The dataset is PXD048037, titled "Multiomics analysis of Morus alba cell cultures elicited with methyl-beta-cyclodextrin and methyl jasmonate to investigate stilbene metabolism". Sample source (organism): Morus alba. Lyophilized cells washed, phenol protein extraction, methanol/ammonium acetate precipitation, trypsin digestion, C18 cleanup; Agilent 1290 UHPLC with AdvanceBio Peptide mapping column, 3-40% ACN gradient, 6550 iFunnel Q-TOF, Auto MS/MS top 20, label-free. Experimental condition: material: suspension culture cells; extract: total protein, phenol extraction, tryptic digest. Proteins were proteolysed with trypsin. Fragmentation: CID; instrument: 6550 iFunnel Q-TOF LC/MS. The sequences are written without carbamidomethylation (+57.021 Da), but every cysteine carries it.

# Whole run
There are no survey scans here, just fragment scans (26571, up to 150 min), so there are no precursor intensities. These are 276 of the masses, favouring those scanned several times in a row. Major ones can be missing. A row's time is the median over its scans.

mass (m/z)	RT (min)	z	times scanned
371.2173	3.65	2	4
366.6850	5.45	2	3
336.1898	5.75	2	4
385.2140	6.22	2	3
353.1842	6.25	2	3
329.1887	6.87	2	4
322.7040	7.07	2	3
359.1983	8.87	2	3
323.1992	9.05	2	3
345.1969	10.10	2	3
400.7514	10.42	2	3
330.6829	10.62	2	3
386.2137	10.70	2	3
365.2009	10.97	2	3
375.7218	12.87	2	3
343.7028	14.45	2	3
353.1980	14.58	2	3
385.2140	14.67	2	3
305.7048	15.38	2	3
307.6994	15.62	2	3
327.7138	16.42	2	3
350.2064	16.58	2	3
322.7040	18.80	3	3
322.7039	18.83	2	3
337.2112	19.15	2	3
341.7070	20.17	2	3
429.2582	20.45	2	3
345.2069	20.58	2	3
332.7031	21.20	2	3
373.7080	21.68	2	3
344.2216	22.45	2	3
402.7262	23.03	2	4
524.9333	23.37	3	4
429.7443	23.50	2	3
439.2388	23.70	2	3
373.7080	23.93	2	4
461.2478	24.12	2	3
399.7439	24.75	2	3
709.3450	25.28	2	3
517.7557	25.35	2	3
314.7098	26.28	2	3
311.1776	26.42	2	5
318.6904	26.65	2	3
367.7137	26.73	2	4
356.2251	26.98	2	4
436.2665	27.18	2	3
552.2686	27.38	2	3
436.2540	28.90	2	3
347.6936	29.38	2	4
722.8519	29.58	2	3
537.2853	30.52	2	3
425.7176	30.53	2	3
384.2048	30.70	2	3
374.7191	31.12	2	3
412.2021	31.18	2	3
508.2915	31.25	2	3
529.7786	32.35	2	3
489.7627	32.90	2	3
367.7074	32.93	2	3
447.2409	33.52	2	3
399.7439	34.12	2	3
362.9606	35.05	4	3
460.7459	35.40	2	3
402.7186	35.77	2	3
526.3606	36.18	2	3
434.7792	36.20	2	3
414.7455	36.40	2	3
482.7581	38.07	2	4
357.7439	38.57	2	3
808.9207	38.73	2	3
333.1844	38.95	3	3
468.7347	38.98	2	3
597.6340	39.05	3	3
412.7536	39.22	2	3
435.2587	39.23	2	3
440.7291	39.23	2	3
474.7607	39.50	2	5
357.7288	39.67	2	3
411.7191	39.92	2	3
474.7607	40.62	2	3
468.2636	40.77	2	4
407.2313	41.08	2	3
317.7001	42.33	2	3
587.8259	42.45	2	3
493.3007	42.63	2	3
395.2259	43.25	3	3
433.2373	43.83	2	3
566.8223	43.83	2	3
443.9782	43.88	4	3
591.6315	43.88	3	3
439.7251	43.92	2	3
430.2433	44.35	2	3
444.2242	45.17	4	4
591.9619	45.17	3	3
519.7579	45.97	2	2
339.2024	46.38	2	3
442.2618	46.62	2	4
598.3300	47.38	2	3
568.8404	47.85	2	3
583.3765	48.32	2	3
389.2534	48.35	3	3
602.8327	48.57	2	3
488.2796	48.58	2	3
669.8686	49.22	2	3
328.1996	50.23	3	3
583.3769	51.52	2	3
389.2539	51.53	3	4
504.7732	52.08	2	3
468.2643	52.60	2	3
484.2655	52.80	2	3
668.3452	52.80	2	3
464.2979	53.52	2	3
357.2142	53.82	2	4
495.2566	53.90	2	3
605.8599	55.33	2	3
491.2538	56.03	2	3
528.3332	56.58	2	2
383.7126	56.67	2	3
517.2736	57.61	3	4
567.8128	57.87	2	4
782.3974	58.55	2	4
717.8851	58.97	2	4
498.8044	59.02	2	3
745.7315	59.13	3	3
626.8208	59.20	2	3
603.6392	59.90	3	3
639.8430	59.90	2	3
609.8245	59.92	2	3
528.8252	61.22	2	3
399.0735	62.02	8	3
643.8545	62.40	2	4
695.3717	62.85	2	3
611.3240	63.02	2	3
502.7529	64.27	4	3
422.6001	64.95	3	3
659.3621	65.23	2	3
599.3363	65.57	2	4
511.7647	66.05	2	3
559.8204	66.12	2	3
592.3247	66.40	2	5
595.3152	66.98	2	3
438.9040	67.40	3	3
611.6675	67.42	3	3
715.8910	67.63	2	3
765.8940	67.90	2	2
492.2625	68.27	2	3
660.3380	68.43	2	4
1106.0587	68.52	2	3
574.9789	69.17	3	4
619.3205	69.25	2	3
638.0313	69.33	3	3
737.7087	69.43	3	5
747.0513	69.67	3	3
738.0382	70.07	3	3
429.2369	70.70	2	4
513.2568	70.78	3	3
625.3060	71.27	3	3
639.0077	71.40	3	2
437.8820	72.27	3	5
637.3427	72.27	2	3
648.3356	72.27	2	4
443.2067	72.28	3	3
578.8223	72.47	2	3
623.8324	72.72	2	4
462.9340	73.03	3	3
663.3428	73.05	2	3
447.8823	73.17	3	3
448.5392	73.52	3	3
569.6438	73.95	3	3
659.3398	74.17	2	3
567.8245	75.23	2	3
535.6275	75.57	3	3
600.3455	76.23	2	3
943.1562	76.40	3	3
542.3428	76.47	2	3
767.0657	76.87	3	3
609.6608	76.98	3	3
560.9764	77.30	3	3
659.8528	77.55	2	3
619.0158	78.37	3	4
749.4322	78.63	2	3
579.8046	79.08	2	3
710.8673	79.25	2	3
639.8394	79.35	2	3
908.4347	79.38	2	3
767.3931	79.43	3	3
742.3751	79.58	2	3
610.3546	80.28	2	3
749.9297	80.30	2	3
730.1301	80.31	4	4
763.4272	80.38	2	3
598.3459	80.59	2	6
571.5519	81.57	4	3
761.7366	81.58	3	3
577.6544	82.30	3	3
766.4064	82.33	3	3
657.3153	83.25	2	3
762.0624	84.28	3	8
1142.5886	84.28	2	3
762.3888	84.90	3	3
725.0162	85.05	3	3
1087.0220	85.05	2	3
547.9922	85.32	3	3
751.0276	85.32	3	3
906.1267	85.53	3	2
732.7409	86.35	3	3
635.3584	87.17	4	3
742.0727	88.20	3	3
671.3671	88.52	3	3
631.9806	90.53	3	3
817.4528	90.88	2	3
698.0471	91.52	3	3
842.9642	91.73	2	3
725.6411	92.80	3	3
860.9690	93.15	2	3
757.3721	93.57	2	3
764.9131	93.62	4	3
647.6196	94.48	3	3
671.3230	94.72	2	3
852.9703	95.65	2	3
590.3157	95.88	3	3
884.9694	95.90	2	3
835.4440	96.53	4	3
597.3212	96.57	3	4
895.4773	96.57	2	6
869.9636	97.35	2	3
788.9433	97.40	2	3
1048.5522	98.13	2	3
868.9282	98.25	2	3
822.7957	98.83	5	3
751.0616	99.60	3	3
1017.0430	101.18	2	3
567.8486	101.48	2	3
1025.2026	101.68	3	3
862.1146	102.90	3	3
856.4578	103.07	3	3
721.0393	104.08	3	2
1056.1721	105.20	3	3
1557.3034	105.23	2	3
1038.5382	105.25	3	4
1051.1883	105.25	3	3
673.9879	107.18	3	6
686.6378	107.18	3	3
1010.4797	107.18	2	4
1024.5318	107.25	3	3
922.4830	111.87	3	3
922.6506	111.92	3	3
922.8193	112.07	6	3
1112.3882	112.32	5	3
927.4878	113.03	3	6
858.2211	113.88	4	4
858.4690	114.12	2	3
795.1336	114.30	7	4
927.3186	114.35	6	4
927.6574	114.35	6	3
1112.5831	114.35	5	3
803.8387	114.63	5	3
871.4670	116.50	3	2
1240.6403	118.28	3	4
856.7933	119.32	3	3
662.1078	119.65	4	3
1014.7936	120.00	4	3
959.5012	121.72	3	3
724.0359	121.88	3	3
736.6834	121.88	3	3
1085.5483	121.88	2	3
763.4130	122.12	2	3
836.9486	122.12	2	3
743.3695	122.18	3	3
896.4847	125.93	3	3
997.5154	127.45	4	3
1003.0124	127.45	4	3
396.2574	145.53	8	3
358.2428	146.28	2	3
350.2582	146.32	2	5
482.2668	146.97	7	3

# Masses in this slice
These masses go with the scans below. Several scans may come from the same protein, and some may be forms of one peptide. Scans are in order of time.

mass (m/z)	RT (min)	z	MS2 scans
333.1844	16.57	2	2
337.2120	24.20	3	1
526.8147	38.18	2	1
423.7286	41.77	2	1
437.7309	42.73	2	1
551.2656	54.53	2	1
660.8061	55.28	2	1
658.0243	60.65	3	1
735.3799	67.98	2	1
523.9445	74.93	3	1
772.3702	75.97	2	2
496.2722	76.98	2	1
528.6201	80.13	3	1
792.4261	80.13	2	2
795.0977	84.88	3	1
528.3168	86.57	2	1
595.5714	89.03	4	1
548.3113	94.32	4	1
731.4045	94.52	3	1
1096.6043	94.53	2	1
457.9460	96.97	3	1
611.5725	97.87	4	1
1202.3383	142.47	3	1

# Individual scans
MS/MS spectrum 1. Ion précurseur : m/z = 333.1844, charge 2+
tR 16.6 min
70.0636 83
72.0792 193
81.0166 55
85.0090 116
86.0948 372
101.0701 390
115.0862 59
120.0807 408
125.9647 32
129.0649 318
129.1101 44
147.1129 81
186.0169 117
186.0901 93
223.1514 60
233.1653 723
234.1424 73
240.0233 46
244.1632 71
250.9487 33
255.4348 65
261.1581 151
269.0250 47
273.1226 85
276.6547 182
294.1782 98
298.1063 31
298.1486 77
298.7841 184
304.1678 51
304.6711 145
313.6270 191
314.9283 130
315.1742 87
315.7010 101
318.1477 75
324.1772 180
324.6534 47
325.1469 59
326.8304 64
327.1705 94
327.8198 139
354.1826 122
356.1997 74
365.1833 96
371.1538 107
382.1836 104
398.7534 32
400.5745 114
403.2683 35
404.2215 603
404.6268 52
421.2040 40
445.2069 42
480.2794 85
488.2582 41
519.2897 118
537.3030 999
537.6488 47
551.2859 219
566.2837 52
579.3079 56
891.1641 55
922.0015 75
First choice: GAGSVFK - fairly confident
From: 60S ribosomal protein L8 (L484_026700, W9T0U7, Morus notabilis)
Ions assigned:
147.1129,y1
294.1782,y2
480.2794,y4
537.3030,y5
304.6711,y6^2
129.0649,b2
186.0901,b3
273.1226,b4
519.2897,y5-18
354.1826,b5-18
101.0701,a2
324.1772,parent-18^2
72.0792,Imm-V
120.0807,Imm-F

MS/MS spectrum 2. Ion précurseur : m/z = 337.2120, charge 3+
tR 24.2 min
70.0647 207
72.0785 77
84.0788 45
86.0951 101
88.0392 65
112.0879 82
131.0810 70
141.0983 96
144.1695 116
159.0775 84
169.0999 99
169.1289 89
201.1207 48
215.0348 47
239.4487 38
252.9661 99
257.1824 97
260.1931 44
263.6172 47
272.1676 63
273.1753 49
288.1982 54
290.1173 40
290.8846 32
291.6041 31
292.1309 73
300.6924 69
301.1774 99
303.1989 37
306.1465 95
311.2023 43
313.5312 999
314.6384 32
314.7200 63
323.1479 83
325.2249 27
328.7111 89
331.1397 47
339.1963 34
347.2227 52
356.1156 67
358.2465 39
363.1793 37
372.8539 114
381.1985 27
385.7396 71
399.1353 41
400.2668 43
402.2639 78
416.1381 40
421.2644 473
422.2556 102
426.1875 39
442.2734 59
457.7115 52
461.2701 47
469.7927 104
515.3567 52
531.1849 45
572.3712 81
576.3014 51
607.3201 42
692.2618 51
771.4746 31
First choice: APAAVSIKPR - confident
From: Acetyl-CoA acetyltransferase 1 (AACT1, A0A1D8KVU8, Morus alba)
Ions assigned:
272.1676,y2
400.2668,y3
257.1824,y4^2
300.6924,y5^2
421.2644,y8^2
469.7927,y9^2
313.5312,y9^3
169.0999,b2
70.0647,Imm-P
72.0785,Imm-V
86.0951,Imm-L/I
112.0879,Imm-R-17

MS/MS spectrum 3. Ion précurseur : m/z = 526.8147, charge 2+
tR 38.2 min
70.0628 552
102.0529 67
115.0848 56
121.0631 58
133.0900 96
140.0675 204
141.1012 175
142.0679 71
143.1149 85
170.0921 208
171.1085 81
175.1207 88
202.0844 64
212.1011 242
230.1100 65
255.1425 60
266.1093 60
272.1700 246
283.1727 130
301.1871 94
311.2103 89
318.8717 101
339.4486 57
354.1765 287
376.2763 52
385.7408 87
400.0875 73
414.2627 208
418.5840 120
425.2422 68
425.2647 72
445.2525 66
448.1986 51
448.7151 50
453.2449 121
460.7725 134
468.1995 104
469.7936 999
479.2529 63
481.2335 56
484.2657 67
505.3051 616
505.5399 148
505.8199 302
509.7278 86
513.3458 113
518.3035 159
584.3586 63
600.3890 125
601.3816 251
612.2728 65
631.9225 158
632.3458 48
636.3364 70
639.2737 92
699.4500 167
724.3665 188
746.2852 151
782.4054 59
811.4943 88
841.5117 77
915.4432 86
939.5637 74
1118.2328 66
Relative to scan 2, this peptide measures about 43.00 Da heavier. The peaks in common include that scan's y2 and y9^2. Shifted by that mass: scan 2's b2 to 212.1011.
First choice: (carb)-APAAVSIKPR - fairly confident
From: Acetyl-CoA acetyltransferase 1 (AACT1, A0A1D8KVU8, Morus alba)
Ions assigned:
175.1207,y1
272.1700,y2
513.3458,y4
600.3890,y5
699.4500,y6
385.7408,y7^2
841.5117,y8
469.7936,y9^2
212.1011,b2
354.1765,b4
453.2449,b5
255.1425,a3
518.3035,parent-17^2
70.0628,Imm-P

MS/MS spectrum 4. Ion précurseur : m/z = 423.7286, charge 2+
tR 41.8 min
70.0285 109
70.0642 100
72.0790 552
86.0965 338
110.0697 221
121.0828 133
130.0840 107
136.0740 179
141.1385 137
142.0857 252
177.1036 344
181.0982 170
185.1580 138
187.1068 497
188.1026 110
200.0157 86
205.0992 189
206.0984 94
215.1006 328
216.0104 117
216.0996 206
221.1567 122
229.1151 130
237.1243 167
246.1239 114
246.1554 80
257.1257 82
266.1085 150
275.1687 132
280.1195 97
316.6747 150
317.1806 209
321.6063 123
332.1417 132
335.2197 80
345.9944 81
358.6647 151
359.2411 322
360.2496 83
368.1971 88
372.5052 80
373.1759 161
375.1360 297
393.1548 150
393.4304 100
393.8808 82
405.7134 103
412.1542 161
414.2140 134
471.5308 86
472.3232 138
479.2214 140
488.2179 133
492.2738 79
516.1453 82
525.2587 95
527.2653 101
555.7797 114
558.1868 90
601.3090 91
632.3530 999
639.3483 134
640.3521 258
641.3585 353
First choice: DVCLLAR - fairly confident
From: phosphoenolpyruvate carboxylase (L484_018660, W9RZ79, Morus notabilis)
Ions assigned:
246.1554,y2
359.2411,y3
472.3232,y4
632.3530,y5
215.1006,b2
375.1360,b3
488.2179,b4
601.3090,b5
187.1068,a2
72.0790,Imm-V
86.0965,Imm-L/I

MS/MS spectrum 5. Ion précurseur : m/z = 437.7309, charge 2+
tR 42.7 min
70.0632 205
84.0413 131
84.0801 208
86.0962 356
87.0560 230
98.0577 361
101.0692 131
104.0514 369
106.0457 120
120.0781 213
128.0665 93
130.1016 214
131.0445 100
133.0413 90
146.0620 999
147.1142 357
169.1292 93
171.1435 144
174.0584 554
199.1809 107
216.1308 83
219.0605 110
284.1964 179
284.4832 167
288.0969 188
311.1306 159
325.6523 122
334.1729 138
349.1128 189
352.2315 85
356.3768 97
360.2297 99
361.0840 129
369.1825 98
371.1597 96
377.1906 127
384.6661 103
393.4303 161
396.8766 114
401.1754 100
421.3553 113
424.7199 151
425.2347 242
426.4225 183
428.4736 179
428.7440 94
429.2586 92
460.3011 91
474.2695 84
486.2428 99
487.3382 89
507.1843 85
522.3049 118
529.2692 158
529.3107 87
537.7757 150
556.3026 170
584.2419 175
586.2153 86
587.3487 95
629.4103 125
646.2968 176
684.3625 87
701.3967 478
First choice: (ac)-MNLNNVK - fairly confident
From: Prohibitin (L484_010535, W9R5K3, Morus notabilis)
Ions assigned:
147.1142,y1
360.2297,y3
474.2695,y4
587.3487,y5
701.3967,y6
174.0584,b1
288.0969,b2
684.3625,y6-17
146.0620,a1
84.0801,Imm-K-17
86.0962,Imm-L/I
87.0560,Imm-N
104.0514,Imm-M

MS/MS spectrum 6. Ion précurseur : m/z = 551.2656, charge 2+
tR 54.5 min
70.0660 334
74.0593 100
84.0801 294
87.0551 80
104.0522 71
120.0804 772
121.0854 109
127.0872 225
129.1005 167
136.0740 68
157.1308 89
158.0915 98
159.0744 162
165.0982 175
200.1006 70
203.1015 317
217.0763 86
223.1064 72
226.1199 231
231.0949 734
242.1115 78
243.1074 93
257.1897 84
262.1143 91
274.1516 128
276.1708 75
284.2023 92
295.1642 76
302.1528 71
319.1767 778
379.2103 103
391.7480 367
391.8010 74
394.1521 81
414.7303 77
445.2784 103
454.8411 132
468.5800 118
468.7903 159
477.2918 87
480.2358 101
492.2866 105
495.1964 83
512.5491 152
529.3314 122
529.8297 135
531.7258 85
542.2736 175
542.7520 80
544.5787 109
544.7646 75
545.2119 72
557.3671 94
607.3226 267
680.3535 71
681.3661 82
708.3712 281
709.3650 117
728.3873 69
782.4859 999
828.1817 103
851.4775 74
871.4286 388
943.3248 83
First choice: TEYTDIFGR - confident
From: Putative nitronate monooxygenase (L484_010808, W9SAP4, Morus notabilis)
Ions assigned:
379.2103,y3
492.2866,y4
607.3226,y5
708.3712,y6
871.4286,y7
231.0949,b2
158.0915,y1-17
74.0593,a1
203.1015,a2
542.7520,parent-17^2
120.0804,Imm-F
136.0740,Imm-Y
121.0854,Imm-F 13C

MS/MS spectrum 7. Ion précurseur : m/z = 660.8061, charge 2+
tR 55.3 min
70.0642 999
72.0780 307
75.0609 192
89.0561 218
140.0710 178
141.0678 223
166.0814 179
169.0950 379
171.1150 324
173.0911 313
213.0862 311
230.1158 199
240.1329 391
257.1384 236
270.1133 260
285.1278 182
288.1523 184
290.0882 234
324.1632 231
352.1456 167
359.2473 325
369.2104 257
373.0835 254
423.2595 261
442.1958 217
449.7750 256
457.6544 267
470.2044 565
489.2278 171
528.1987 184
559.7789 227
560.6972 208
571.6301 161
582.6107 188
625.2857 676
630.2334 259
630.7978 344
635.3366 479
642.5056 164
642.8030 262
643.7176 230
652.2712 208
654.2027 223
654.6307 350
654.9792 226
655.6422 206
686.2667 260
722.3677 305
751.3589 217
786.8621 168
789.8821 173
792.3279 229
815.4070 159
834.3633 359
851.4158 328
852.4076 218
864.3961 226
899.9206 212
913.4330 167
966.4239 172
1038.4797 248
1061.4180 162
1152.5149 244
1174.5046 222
First choice: APDWESPDYLK - confident
From: Putative nitronate monooxygenase (L484_010808, W9SAP4, Morus notabilis)
Ions assigned:
423.2595,y3
635.3366,y5
722.3677,y6
851.4158,y7
1152.5149,y9
625.2857,y10^2
169.0950,b2
470.2044,b4
686.2667,b6
1061.4180,b9
1174.5046,b10
70.0642,Imm-P

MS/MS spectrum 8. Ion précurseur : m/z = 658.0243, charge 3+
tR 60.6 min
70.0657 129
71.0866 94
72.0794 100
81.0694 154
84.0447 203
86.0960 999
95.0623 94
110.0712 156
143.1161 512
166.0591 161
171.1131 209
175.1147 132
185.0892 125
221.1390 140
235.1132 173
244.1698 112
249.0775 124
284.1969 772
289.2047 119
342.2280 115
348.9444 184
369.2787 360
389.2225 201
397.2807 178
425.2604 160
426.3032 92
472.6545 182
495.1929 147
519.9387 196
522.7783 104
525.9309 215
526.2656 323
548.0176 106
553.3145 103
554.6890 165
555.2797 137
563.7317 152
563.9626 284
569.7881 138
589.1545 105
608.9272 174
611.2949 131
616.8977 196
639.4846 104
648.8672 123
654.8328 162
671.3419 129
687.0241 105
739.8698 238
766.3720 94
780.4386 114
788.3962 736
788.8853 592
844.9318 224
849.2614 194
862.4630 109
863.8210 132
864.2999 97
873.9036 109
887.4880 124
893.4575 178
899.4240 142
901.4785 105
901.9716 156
First choice: GLLLPHTTTDQELQHLR - fairly confident
From: Eukaryotic translation initiation factor 6 (EIF6, W9RQ79, Morus notabilis)
Ions assigned:
425.2604,y3
553.3145,y4
671.3419,y11^2
739.8698,y12^2
788.3962,y13^2
844.9318,y14^2
901.4785,y15^2
171.1131,b2
284.1969,b3
397.2807,b4
389.2225,y6-18^2
143.1161,a2
70.0657,Imm-P
84.0447,Imm-E-18
86.0960,Imm-L/I
110.0712,Imm-H

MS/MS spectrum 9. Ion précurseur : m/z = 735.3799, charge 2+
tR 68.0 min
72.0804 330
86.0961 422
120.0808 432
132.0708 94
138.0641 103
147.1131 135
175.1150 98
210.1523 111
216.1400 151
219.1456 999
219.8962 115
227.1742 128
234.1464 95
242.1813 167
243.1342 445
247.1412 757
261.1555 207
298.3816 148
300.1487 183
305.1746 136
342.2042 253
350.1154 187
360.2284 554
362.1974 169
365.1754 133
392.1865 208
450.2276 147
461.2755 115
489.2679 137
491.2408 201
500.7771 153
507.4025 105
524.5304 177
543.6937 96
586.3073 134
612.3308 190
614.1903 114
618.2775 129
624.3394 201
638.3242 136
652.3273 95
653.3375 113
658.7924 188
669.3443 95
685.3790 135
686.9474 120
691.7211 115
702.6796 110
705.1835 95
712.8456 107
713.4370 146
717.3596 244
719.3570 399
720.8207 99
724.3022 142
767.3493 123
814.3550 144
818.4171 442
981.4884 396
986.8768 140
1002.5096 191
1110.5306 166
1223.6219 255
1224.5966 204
First choice: VFLEYVEVEGASK - confident
From: Splicing factor U2af large subunit B (L484_014621, W9QYU1, Morus notabilis)
Ions assigned:
147.1131,y1
234.1464,y2
362.1974,y4
491.2408,y5
719.3570,y7
818.4171,y8
981.4884,y9
1110.5306,y10
1223.6219,y11
247.1412,b2
360.2284,b3
489.2679,b4
652.3273,b5
219.1456,a2
461.2755,a4
624.3394,a5
243.1342,internal LE
72.0804,Imm-V
86.0961,Imm-L/I
120.0808,Imm-F

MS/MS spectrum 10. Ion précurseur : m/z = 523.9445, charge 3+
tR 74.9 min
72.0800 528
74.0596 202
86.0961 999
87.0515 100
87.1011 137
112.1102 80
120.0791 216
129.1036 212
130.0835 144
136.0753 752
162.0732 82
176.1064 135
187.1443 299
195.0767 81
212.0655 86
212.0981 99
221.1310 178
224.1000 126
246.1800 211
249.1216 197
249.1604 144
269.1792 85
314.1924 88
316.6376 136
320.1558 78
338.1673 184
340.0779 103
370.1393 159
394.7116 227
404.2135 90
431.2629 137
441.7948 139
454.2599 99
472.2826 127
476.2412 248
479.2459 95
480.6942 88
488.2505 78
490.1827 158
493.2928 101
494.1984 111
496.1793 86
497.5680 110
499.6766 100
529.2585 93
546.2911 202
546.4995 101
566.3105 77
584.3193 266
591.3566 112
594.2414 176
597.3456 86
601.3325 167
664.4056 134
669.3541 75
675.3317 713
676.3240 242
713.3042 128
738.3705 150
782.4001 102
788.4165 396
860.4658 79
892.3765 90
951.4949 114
First choice: FTTIGVYLEDNAVK - confident
From: Chalcone-flavonone isomerase family protein (CHI, I4CHN2, Morus alba)
Ions assigned:
74.0596,y1^2
246.1800,y2
431.2629,y4
546.2911,y5
675.3317,y6
338.1673,y6^2
788.4165,y7
394.7116,y7^2
951.4949,y8
476.2412,y8^2
249.1216,b2
782.4001,b7
129.1036,y1-18
529.2585,y5-17
601.3325,b6-18
221.1310,a2
72.0800,Imm-V
86.0961,Imm-L/I
120.0791,Imm-F
136.0753,Imm-Y
87.1011,Imm-L/I 13C

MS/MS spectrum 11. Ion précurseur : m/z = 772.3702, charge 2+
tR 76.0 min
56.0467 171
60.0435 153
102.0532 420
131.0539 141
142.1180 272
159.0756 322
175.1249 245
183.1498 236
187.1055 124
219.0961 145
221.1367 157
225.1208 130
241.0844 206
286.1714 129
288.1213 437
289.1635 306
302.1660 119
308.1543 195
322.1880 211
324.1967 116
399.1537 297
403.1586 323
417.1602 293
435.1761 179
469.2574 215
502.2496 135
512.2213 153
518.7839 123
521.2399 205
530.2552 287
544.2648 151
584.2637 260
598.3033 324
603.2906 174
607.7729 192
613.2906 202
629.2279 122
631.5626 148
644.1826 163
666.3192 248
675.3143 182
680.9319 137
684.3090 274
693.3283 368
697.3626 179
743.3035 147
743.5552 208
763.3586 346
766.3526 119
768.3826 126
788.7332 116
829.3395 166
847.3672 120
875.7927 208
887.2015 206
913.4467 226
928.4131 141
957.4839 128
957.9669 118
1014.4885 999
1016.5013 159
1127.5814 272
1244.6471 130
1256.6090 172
First choice: SAEELTESVEFFR - confident
From: Chalcone-flavonone isomerase family protein (CHI, I4CHN2, Morus alba)
Ions assigned:
322.1880,y2
469.2574,y3
598.3033,y4
697.3626,y5
913.4467,y7
1014.4885,y8
1127.5814,y9
1256.6090,y10
693.3283,y11^2
159.0756,b2
288.1213,b3
417.1602,b4
530.2552,b5
847.3672,b8
399.1537,b4-18
613.2906,b6-18
928.4131,b9-18
60.0435,a1
502.2496,a5
763.3586,parent-18^2

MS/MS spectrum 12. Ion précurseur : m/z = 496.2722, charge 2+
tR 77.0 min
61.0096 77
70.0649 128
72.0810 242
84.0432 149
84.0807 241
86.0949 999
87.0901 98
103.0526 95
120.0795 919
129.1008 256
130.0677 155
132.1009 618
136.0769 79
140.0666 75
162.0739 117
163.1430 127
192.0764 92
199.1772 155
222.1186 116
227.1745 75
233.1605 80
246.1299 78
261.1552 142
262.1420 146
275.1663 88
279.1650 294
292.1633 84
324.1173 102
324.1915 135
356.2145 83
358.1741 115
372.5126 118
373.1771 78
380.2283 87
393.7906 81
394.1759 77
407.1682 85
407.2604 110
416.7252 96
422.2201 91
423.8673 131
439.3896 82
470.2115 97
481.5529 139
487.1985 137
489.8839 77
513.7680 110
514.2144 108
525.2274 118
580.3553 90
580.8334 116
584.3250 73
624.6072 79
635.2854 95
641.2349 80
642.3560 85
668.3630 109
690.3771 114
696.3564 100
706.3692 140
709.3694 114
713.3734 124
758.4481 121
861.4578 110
First choice: LLEK(carb)DAFL - fairly confident
From: Ankyrin repeat domain-containing protein 2 (L484_013768, W9QLS3, Morus notabilis)
Ions assigned:
132.1009,y1
279.1650,y2
227.1745,b2
356.2145,b3
642.3560,b5
713.3734,b6
261.1552,y2-18
696.3564,b6-17
422.2201,b7-17^2
199.1772,a2
84.0432,Imm-E-18
86.0949,Imm-L/I
120.0795,Imm-F

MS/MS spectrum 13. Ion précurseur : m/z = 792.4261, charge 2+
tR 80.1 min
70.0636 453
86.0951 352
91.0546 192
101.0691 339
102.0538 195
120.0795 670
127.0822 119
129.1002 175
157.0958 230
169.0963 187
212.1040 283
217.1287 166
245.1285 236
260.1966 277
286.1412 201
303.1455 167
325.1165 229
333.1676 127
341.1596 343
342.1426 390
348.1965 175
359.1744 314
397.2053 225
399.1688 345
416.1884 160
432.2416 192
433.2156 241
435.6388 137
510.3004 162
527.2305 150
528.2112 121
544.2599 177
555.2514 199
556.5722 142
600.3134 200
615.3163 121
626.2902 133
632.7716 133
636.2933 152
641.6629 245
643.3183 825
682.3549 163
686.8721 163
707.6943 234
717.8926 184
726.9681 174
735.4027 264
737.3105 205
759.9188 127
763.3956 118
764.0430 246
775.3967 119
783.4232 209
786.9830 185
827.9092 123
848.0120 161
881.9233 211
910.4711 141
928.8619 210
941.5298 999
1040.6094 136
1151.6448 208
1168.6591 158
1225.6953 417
First choice: NPFGQVPAVEIGDLK - confident
From: glutathione transferase (L484_009076, W9QLQ7, Morus notabilis)
Ions assigned:
260.1966,y2
432.2416,y4
941.5298,y9
1040.6094,y10
1168.6591,y11
1225.6953,y12
686.8721,y13^2
735.4027,y14^2
212.1040,b2
359.1744,b3
416.1884,b4
544.2599,b5
643.3183,b6
910.4711,b9
1151.6448,y11-17
341.1596,b3-18
342.1426,b3-17
399.1688,b4-17
527.2305,b5-17
626.2902,b6-17
783.4232,parent-18^2
169.0963,internal PA
245.1285,internal PF
286.1412,internal IGD
397.2053,internal PAVE
70.0636,Imm-P
86.0951,Imm-L/I
102.0538,Imm-E
120.0795,Imm-F

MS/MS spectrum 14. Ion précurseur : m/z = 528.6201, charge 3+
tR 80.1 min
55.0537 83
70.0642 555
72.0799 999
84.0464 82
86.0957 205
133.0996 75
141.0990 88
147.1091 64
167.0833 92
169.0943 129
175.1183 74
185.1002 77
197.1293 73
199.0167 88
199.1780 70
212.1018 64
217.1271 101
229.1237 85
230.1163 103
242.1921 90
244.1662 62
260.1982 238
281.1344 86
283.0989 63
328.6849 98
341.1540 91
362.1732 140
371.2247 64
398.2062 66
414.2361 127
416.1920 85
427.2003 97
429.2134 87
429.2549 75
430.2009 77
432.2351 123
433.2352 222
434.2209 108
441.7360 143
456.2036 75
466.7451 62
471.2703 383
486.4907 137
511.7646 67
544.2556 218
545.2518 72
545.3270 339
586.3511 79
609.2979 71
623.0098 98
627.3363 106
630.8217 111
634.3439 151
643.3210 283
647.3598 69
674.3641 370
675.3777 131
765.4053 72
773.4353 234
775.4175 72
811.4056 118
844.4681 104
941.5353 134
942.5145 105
The same neutral mass as scan 13, at another charge and at about the same time. Shared peaks include scan 13's b2, b4, b5, b6, y2 and y9.
First choice: NPFGQVPAVEIGDLK - confident
From: glutathione transferase (L484_009076, W9QLQ7, Morus notabilis)
Ions assigned:
260.1982,y2
545.3270,y5
674.3641,y6
773.4353,y7
844.4681,y8
941.5353,y9
471.2703,y9^2
212.1018,b2
416.1920,b4
544.2556,b5
643.3210,b6
811.4056,b8
414.2361,y4-18
328.6849,y6-18^2
197.1293,internal VP
70.0642,Imm-P
72.0799,Imm-V
86.0957,Imm-L/I

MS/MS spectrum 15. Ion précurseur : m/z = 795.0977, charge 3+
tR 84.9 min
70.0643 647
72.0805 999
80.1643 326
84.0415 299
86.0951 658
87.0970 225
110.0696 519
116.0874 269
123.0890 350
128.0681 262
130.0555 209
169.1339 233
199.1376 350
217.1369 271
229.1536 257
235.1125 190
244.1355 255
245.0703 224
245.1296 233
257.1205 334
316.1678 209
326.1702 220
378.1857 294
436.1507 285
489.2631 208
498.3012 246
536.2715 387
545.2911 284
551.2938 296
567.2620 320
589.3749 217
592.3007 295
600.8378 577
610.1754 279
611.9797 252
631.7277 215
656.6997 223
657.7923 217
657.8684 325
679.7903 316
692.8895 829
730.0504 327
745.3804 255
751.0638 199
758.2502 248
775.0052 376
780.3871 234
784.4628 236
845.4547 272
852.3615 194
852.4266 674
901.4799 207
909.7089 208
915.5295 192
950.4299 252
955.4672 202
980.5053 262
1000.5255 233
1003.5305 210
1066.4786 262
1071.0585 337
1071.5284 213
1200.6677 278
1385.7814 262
First choice: SLTDKPFGVGVVLAFPHEENVK - fairly confident
From: Putative nitronate monooxygenase (L484_010808, W9SAP4, Morus notabilis)
Ions assigned:
489.2631,y4
378.1857,y6^2
852.4266,y7
592.3007,y10^2
545.2911,b5
551.2938,b11^2
1200.6677,b12
600.8378,b12^2
692.8895,b14^2
229.1536,y2-17
1003.5305,b19-18^2
70.0643,Imm-P
72.0805,Imm-V
86.0951,Imm-L/I
110.0696,Imm-H

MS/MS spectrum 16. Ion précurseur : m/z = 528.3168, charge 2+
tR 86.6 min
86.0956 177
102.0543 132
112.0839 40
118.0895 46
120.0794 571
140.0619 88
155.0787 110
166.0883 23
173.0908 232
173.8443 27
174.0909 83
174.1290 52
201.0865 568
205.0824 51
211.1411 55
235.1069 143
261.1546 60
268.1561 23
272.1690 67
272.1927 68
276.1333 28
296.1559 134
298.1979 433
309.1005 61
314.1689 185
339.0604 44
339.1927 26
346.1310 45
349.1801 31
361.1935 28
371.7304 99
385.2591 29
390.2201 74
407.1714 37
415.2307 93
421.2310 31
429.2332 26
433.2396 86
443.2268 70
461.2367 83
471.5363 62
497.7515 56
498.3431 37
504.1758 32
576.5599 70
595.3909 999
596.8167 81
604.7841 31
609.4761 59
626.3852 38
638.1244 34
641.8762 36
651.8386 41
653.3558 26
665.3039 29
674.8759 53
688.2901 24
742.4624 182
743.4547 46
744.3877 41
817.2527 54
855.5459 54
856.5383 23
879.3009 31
First choice: EALFPLLPR - confident
From: Putative nitronate monooxygenase (L484_010808, W9SAP4, Morus notabilis)
Ions assigned:
272.1690,y2
385.2591,y3
498.3431,y4
595.3909,y5
298.1979,y5^2
742.4624,y6
371.7304,y6^2
855.5459,y7
201.0865,b2
314.1689,b3
461.2367,b4
296.1559,b3-18
443.2268,b4-18
653.3558,b6-18
102.0543,a1
173.0908,a2
86.0956,Imm-L/I
120.0794,Imm-F

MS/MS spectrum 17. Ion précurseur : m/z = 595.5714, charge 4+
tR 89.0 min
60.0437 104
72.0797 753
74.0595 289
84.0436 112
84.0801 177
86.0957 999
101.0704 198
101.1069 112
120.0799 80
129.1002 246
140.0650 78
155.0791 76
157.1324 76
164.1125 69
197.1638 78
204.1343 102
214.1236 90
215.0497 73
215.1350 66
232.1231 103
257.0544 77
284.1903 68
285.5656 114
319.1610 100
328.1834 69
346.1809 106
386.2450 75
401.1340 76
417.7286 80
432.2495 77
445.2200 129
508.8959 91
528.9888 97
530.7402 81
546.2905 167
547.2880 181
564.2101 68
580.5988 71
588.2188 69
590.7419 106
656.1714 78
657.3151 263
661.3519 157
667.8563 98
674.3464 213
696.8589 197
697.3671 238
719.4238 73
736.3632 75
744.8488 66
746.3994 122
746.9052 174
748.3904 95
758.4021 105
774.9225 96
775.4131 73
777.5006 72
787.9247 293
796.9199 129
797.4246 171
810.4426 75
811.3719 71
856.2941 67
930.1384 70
First choice: KECVALLLEHGAAVTLQNLDGK - fairly confident
From: Ankyrin repeat domain-containing protein 2 (L484_013768, W9QLS3, Morus notabilis)
Ions assigned:
74.0595,y1^2
204.1343,y2
319.1610,y3
432.2495,y4
546.2905,y5
674.3464,y6
661.3519,b12^2
696.8589,b13^2
746.3994,b14^2
796.9199,b15^2
657.3151,y6-17
797.4246,b7-17
787.9247,b15-18^2
101.1069,a1
72.0797,Imm-V
84.0436,Imm-E-18
84.0801,Imm-K-17
86.0957,Imm-L/I
101.0704,Imm-Q
697.3671,b13^2 13C
746.9052,b14^2 13C

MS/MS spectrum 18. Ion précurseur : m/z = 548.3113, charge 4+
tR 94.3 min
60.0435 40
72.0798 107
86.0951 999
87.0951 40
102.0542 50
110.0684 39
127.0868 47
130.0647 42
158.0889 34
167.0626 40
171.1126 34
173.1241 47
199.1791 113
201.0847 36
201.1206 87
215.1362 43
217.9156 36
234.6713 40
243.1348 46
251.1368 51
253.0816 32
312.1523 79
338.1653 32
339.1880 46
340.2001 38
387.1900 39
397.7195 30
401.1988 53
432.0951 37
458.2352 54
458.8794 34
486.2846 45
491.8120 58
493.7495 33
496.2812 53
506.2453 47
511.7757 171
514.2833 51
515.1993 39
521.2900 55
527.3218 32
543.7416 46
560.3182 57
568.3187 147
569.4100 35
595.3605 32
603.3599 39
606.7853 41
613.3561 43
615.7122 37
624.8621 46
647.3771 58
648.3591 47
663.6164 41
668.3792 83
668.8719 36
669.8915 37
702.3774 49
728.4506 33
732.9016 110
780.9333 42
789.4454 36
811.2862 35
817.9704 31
First choice: LLSEAVLESIIGK(carb)HGVSPAAR - doubtful
From: Chalcone-flavonone isomerase family protein (CHI, I4CHN2, Morus alba), if the peptide is right
Ions assigned:
397.7195,y8^2
511.7757,y10^2
568.3187,y11^2
624.8621,y12^2
668.3792,y13^2
732.9016,y14^2
789.4454,y15^2
514.2833,b5
613.3561,b6
780.9333,y15-17^2
496.2812,b5-18
199.1791,a2
171.1126,internal AV
243.1348,internal LE
387.1900,internal SEAV
60.0435,Imm-S
72.0798,Imm-V
86.0951,Imm-L/I
102.0542,Imm-E
110.0684,Imm-H

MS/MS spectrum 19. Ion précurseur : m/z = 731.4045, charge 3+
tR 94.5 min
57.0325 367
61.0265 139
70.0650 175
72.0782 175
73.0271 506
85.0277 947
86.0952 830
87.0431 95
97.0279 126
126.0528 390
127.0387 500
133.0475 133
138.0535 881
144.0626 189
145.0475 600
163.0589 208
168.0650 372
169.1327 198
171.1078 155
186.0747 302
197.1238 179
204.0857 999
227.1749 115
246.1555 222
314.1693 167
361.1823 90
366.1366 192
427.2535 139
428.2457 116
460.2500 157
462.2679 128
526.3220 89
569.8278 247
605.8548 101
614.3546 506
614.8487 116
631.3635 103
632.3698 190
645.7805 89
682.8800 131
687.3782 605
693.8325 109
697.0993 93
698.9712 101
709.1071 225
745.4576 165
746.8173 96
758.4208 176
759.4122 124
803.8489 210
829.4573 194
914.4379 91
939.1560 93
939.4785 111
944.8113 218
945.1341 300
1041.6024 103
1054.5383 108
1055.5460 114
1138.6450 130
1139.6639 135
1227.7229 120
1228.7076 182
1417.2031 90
First choice: VVDLVGDQDIPVIAAGGIVDAR - confident
From: Putative nitronate monooxygenase (L484_010808, W9SAP4, Morus notabilis)
Ions assigned:
246.1555,y2
361.1823,y3
460.2500,y4
687.3782,y7
758.4208,y8
829.4573,y9
1041.6024,y11
1138.6450,y12
569.8278,y12^2
314.1693,b3
427.2535,b4
526.3220,b5
1054.5383,b10
70.0650,Imm-P
86.0952,Imm-L/I
1055.5460,b10 13C

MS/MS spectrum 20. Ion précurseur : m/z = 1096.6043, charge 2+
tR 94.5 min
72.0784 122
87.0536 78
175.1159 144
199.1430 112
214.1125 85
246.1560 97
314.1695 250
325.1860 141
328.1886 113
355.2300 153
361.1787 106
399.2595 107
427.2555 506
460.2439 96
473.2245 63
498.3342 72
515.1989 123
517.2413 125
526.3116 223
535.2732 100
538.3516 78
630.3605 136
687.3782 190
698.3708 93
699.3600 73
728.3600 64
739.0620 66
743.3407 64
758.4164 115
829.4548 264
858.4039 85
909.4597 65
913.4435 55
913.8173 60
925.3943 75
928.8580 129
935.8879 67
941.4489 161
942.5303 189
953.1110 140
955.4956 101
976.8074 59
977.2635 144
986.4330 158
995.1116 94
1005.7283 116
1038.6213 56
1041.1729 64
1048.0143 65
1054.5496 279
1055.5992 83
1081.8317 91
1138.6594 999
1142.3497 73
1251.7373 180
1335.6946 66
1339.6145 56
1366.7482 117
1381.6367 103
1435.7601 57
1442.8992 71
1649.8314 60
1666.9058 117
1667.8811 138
The same neutral mass as scan 19, at another charge and at about the same time. Shared peaks include scan 19's b10, y2, y3, y4, y7, y8, y9 and y12.
First choice: VVDLVGDQDIPVIAAGGIVDAR - confident
From: Putative nitronate monooxygenase (L484_010808, W9SAP4, Morus notabilis)
Ions assigned:
175.1159,y1
246.1560,y2
361.1787,y3
460.2439,y4
630.3605,y6
687.3782,y7
758.4164,y8
829.4548,y9
942.5303,y10
1138.6594,y12
1251.7373,y13
1366.7482,y14
1666.9058,y17
199.1430,b2
314.1695,b3
427.2555,b4
698.3708,b7
941.4489,b9
1054.5496,b10
1649.8314,y17-17
399.2595,a4
328.1886,internal VDL
72.0784,Imm-V

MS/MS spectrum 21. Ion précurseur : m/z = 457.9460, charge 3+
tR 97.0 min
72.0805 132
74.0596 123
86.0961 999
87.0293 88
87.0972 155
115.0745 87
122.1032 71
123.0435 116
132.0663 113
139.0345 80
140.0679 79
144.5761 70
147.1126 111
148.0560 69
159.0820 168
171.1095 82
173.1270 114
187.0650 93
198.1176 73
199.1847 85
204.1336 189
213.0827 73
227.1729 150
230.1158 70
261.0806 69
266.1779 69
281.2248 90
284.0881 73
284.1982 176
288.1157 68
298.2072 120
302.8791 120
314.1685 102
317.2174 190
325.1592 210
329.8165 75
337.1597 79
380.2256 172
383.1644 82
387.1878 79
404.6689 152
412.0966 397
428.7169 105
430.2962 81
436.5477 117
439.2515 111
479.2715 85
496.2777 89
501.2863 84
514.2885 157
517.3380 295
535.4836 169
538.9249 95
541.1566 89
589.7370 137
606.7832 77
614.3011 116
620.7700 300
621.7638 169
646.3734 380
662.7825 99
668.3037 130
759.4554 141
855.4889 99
First choice: LLSEAVLESIIGK - fairly confident
From: Chalcone-flavonone isomerase family protein (CHI, I4CHN2, Morus alba)
Ions assigned:
147.1126,y1
74.0596,y1^2
204.1336,y2
317.2174,y3
430.2962,y4
517.3380,y5
646.3734,y6
759.4554,y7
227.1729,b2
514.2885,b5
855.4889,b8
496.2777,b5-18
284.1982,internal AVL
288.1157,internal SEA
387.1878,internal SEAV
72.0805,Imm-V
86.0961,Imm-L/I

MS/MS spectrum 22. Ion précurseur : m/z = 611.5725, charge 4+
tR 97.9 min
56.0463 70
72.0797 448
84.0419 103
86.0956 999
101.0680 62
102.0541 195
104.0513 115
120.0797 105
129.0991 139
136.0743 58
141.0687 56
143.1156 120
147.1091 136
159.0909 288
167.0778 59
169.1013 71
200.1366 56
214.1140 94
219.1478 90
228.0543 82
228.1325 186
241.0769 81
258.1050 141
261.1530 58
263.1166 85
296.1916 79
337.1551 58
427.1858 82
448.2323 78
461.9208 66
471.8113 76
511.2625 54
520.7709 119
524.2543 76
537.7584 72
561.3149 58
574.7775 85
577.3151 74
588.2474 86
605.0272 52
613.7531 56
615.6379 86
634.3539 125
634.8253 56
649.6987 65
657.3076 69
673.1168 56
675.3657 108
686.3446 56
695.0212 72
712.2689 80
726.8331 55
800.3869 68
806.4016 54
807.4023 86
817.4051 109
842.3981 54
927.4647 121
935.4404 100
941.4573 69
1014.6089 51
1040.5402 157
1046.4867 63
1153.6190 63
First choice: VFLHSDDLLLNLQEMNLETAK - fairly confident
From: Prohibitin (L484_010535, W9R5K3, Morus notabilis)
Ions assigned:
147.1091,y1
448.2323,y4
561.3149,y5
675.3657,y6
806.4016,y7
935.4404,y8
927.4647,b8
1040.5402,b9
520.7709,b9^2
1153.6190,b10
577.3151,b10^2
200.1366,y2-18
1046.4867,y9-17
219.1478,a2
72.0797,Imm-V
86.0956,Imm-L/I
102.0541,Imm-E
104.0513,Imm-M
120.0797,Imm-F

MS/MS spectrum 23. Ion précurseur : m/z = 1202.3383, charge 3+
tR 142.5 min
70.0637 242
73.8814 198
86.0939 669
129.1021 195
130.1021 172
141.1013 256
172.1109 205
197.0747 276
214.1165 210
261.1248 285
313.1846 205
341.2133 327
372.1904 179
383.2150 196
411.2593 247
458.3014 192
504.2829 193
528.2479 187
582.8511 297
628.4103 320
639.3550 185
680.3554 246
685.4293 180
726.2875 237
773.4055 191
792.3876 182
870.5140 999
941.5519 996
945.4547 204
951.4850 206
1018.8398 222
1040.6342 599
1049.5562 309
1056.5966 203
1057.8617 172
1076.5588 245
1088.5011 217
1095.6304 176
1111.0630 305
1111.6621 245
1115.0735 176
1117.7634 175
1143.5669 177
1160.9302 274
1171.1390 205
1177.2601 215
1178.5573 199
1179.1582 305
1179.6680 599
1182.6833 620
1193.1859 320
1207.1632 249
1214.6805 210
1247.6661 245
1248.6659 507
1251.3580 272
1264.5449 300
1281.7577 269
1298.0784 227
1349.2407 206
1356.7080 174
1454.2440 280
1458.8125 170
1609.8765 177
First choice: GILGFEYGIVQAPLGPDISGPELVAAVANAGGLGLLR - fairly confident
From: Putative nitronate monooxygenase (L484_010808, W9SAP4, Morus notabilis)
Ions assigned:
458.3014,y4
628.4103,y6
685.4293,y7
870.5140,y9
941.5519,y10
1040.6342,y11
1111.6621,y12
1182.6833,y13
1281.7577,y14
1179.1582,y25^2
1214.6805,y26^2
341.2133,b4
1049.5562,b10
1248.6659,b12
1458.8125,b14
313.1846,internal AAVA
70.0637,Imm-P
86.0939,Imm-L/I
1179.6680,y25^2 13C

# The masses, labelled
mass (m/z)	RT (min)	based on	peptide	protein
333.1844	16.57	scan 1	GAGSVFK	60S ribosomal protein L8 (W9T0U7)
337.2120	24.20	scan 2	APAAVSIKPR	AACT1
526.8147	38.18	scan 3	(carb)-APAAVSIKPR	AACT1
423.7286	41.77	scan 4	DVCLLAR	phosphoenolpyruvate carboxylase (W9RZ79)
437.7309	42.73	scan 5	(ac)-MNLNNVK	Prohibitin (W9R5K3)
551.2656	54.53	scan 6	TEYTDIFGR	Putative nitronate monooxygenase (W9SAP4)
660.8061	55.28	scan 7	APDWESPDYLK	Putative nitronate monooxygenase (W9SAP4)
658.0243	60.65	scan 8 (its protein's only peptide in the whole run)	GLLLPHTTTDQELQHLR	EIF6 (rests on one peptide)
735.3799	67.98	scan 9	VFLEYVEVEGASK	Splicing factor U2af large subunit B (W9QYU1)
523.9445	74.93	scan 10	FTTIGVYLEDNAVK	CHI
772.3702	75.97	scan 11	SAEELTESVEFFR	CHI
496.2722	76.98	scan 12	LLEK(carb)DAFL	Ankyrin repeat domain-containing protein 2 (W9QLS3)
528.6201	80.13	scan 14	NPFGQVPAVEIGDLK	glutathione transferase (W9QLQ7)
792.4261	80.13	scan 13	NPFGQVPAVEIGDLK	glutathione transferase (W9QLQ7)
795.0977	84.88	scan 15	SLTDKPFGVGVVLAFPHEENVK	Putative nitronate monooxygenase (W9SAP4)
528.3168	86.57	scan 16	EALFPLLPR	Putative nitronate monooxygenase (W9SAP4)
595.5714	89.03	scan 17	KECVALLLEHGAAVTLQNLDGK	Ankyrin repeat domain-containing protein 2 (W9QLS3)
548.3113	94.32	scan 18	LLSEAVLESIIGK(carb)HGVSPAAR (only a guess)	CHI, if the peptide is right
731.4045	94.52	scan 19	VVDLVGDQDIPVIAAGGIVDAR	Putative nitronate monooxygenase (W9SAP4)
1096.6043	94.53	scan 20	VVDLVGDQDIPVIAAGGIVDAR	Putative nitronate monooxygenase (W9SAP4)
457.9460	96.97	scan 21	LLSEAVLESIIGK	CHI
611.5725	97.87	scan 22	VFLHSDDLLLNLQEMNLETAK	Prohibitin (W9R5K3)
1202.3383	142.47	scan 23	GILGFEYGIVQAPLGPDISGPELVAAVANAGGLGLLR	Putative nitronate monooxygenase (W9SAP4)

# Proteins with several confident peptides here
- Scans 5 and 22: 2 peptides of Prohibitin (L484_010535, W9R5K3, Morus notabilis). These scans cover residues 1-7 and 267-287 of its 288 residues.
- Scans 6, 7, 15, 16, 19, 20 and 23: 6 peptides of Putative nitronate monooxygenase (L484_010808, W9SAP4, Morus notabilis). These scans cover residues 5-52, 60-81, 149-179 and 220-228 of its 332 residues.
- Scans 10, 11 and 21: 3 peptides of Chalcone-flavonone isomerase family protein (CHI, I4CHN2, Morus alba). These scans cover residues 48-61, 71-83 and 183-195 of its 219 residues. Scan 18 may belong here too.
- Scans 12 and 17: 2 peptides of Ankyrin repeat domain-containing protein 2 (L484_013768, W9QLS3, Morus notabilis). These scans cover residues 385-406 and 423-430 of its 430 residues.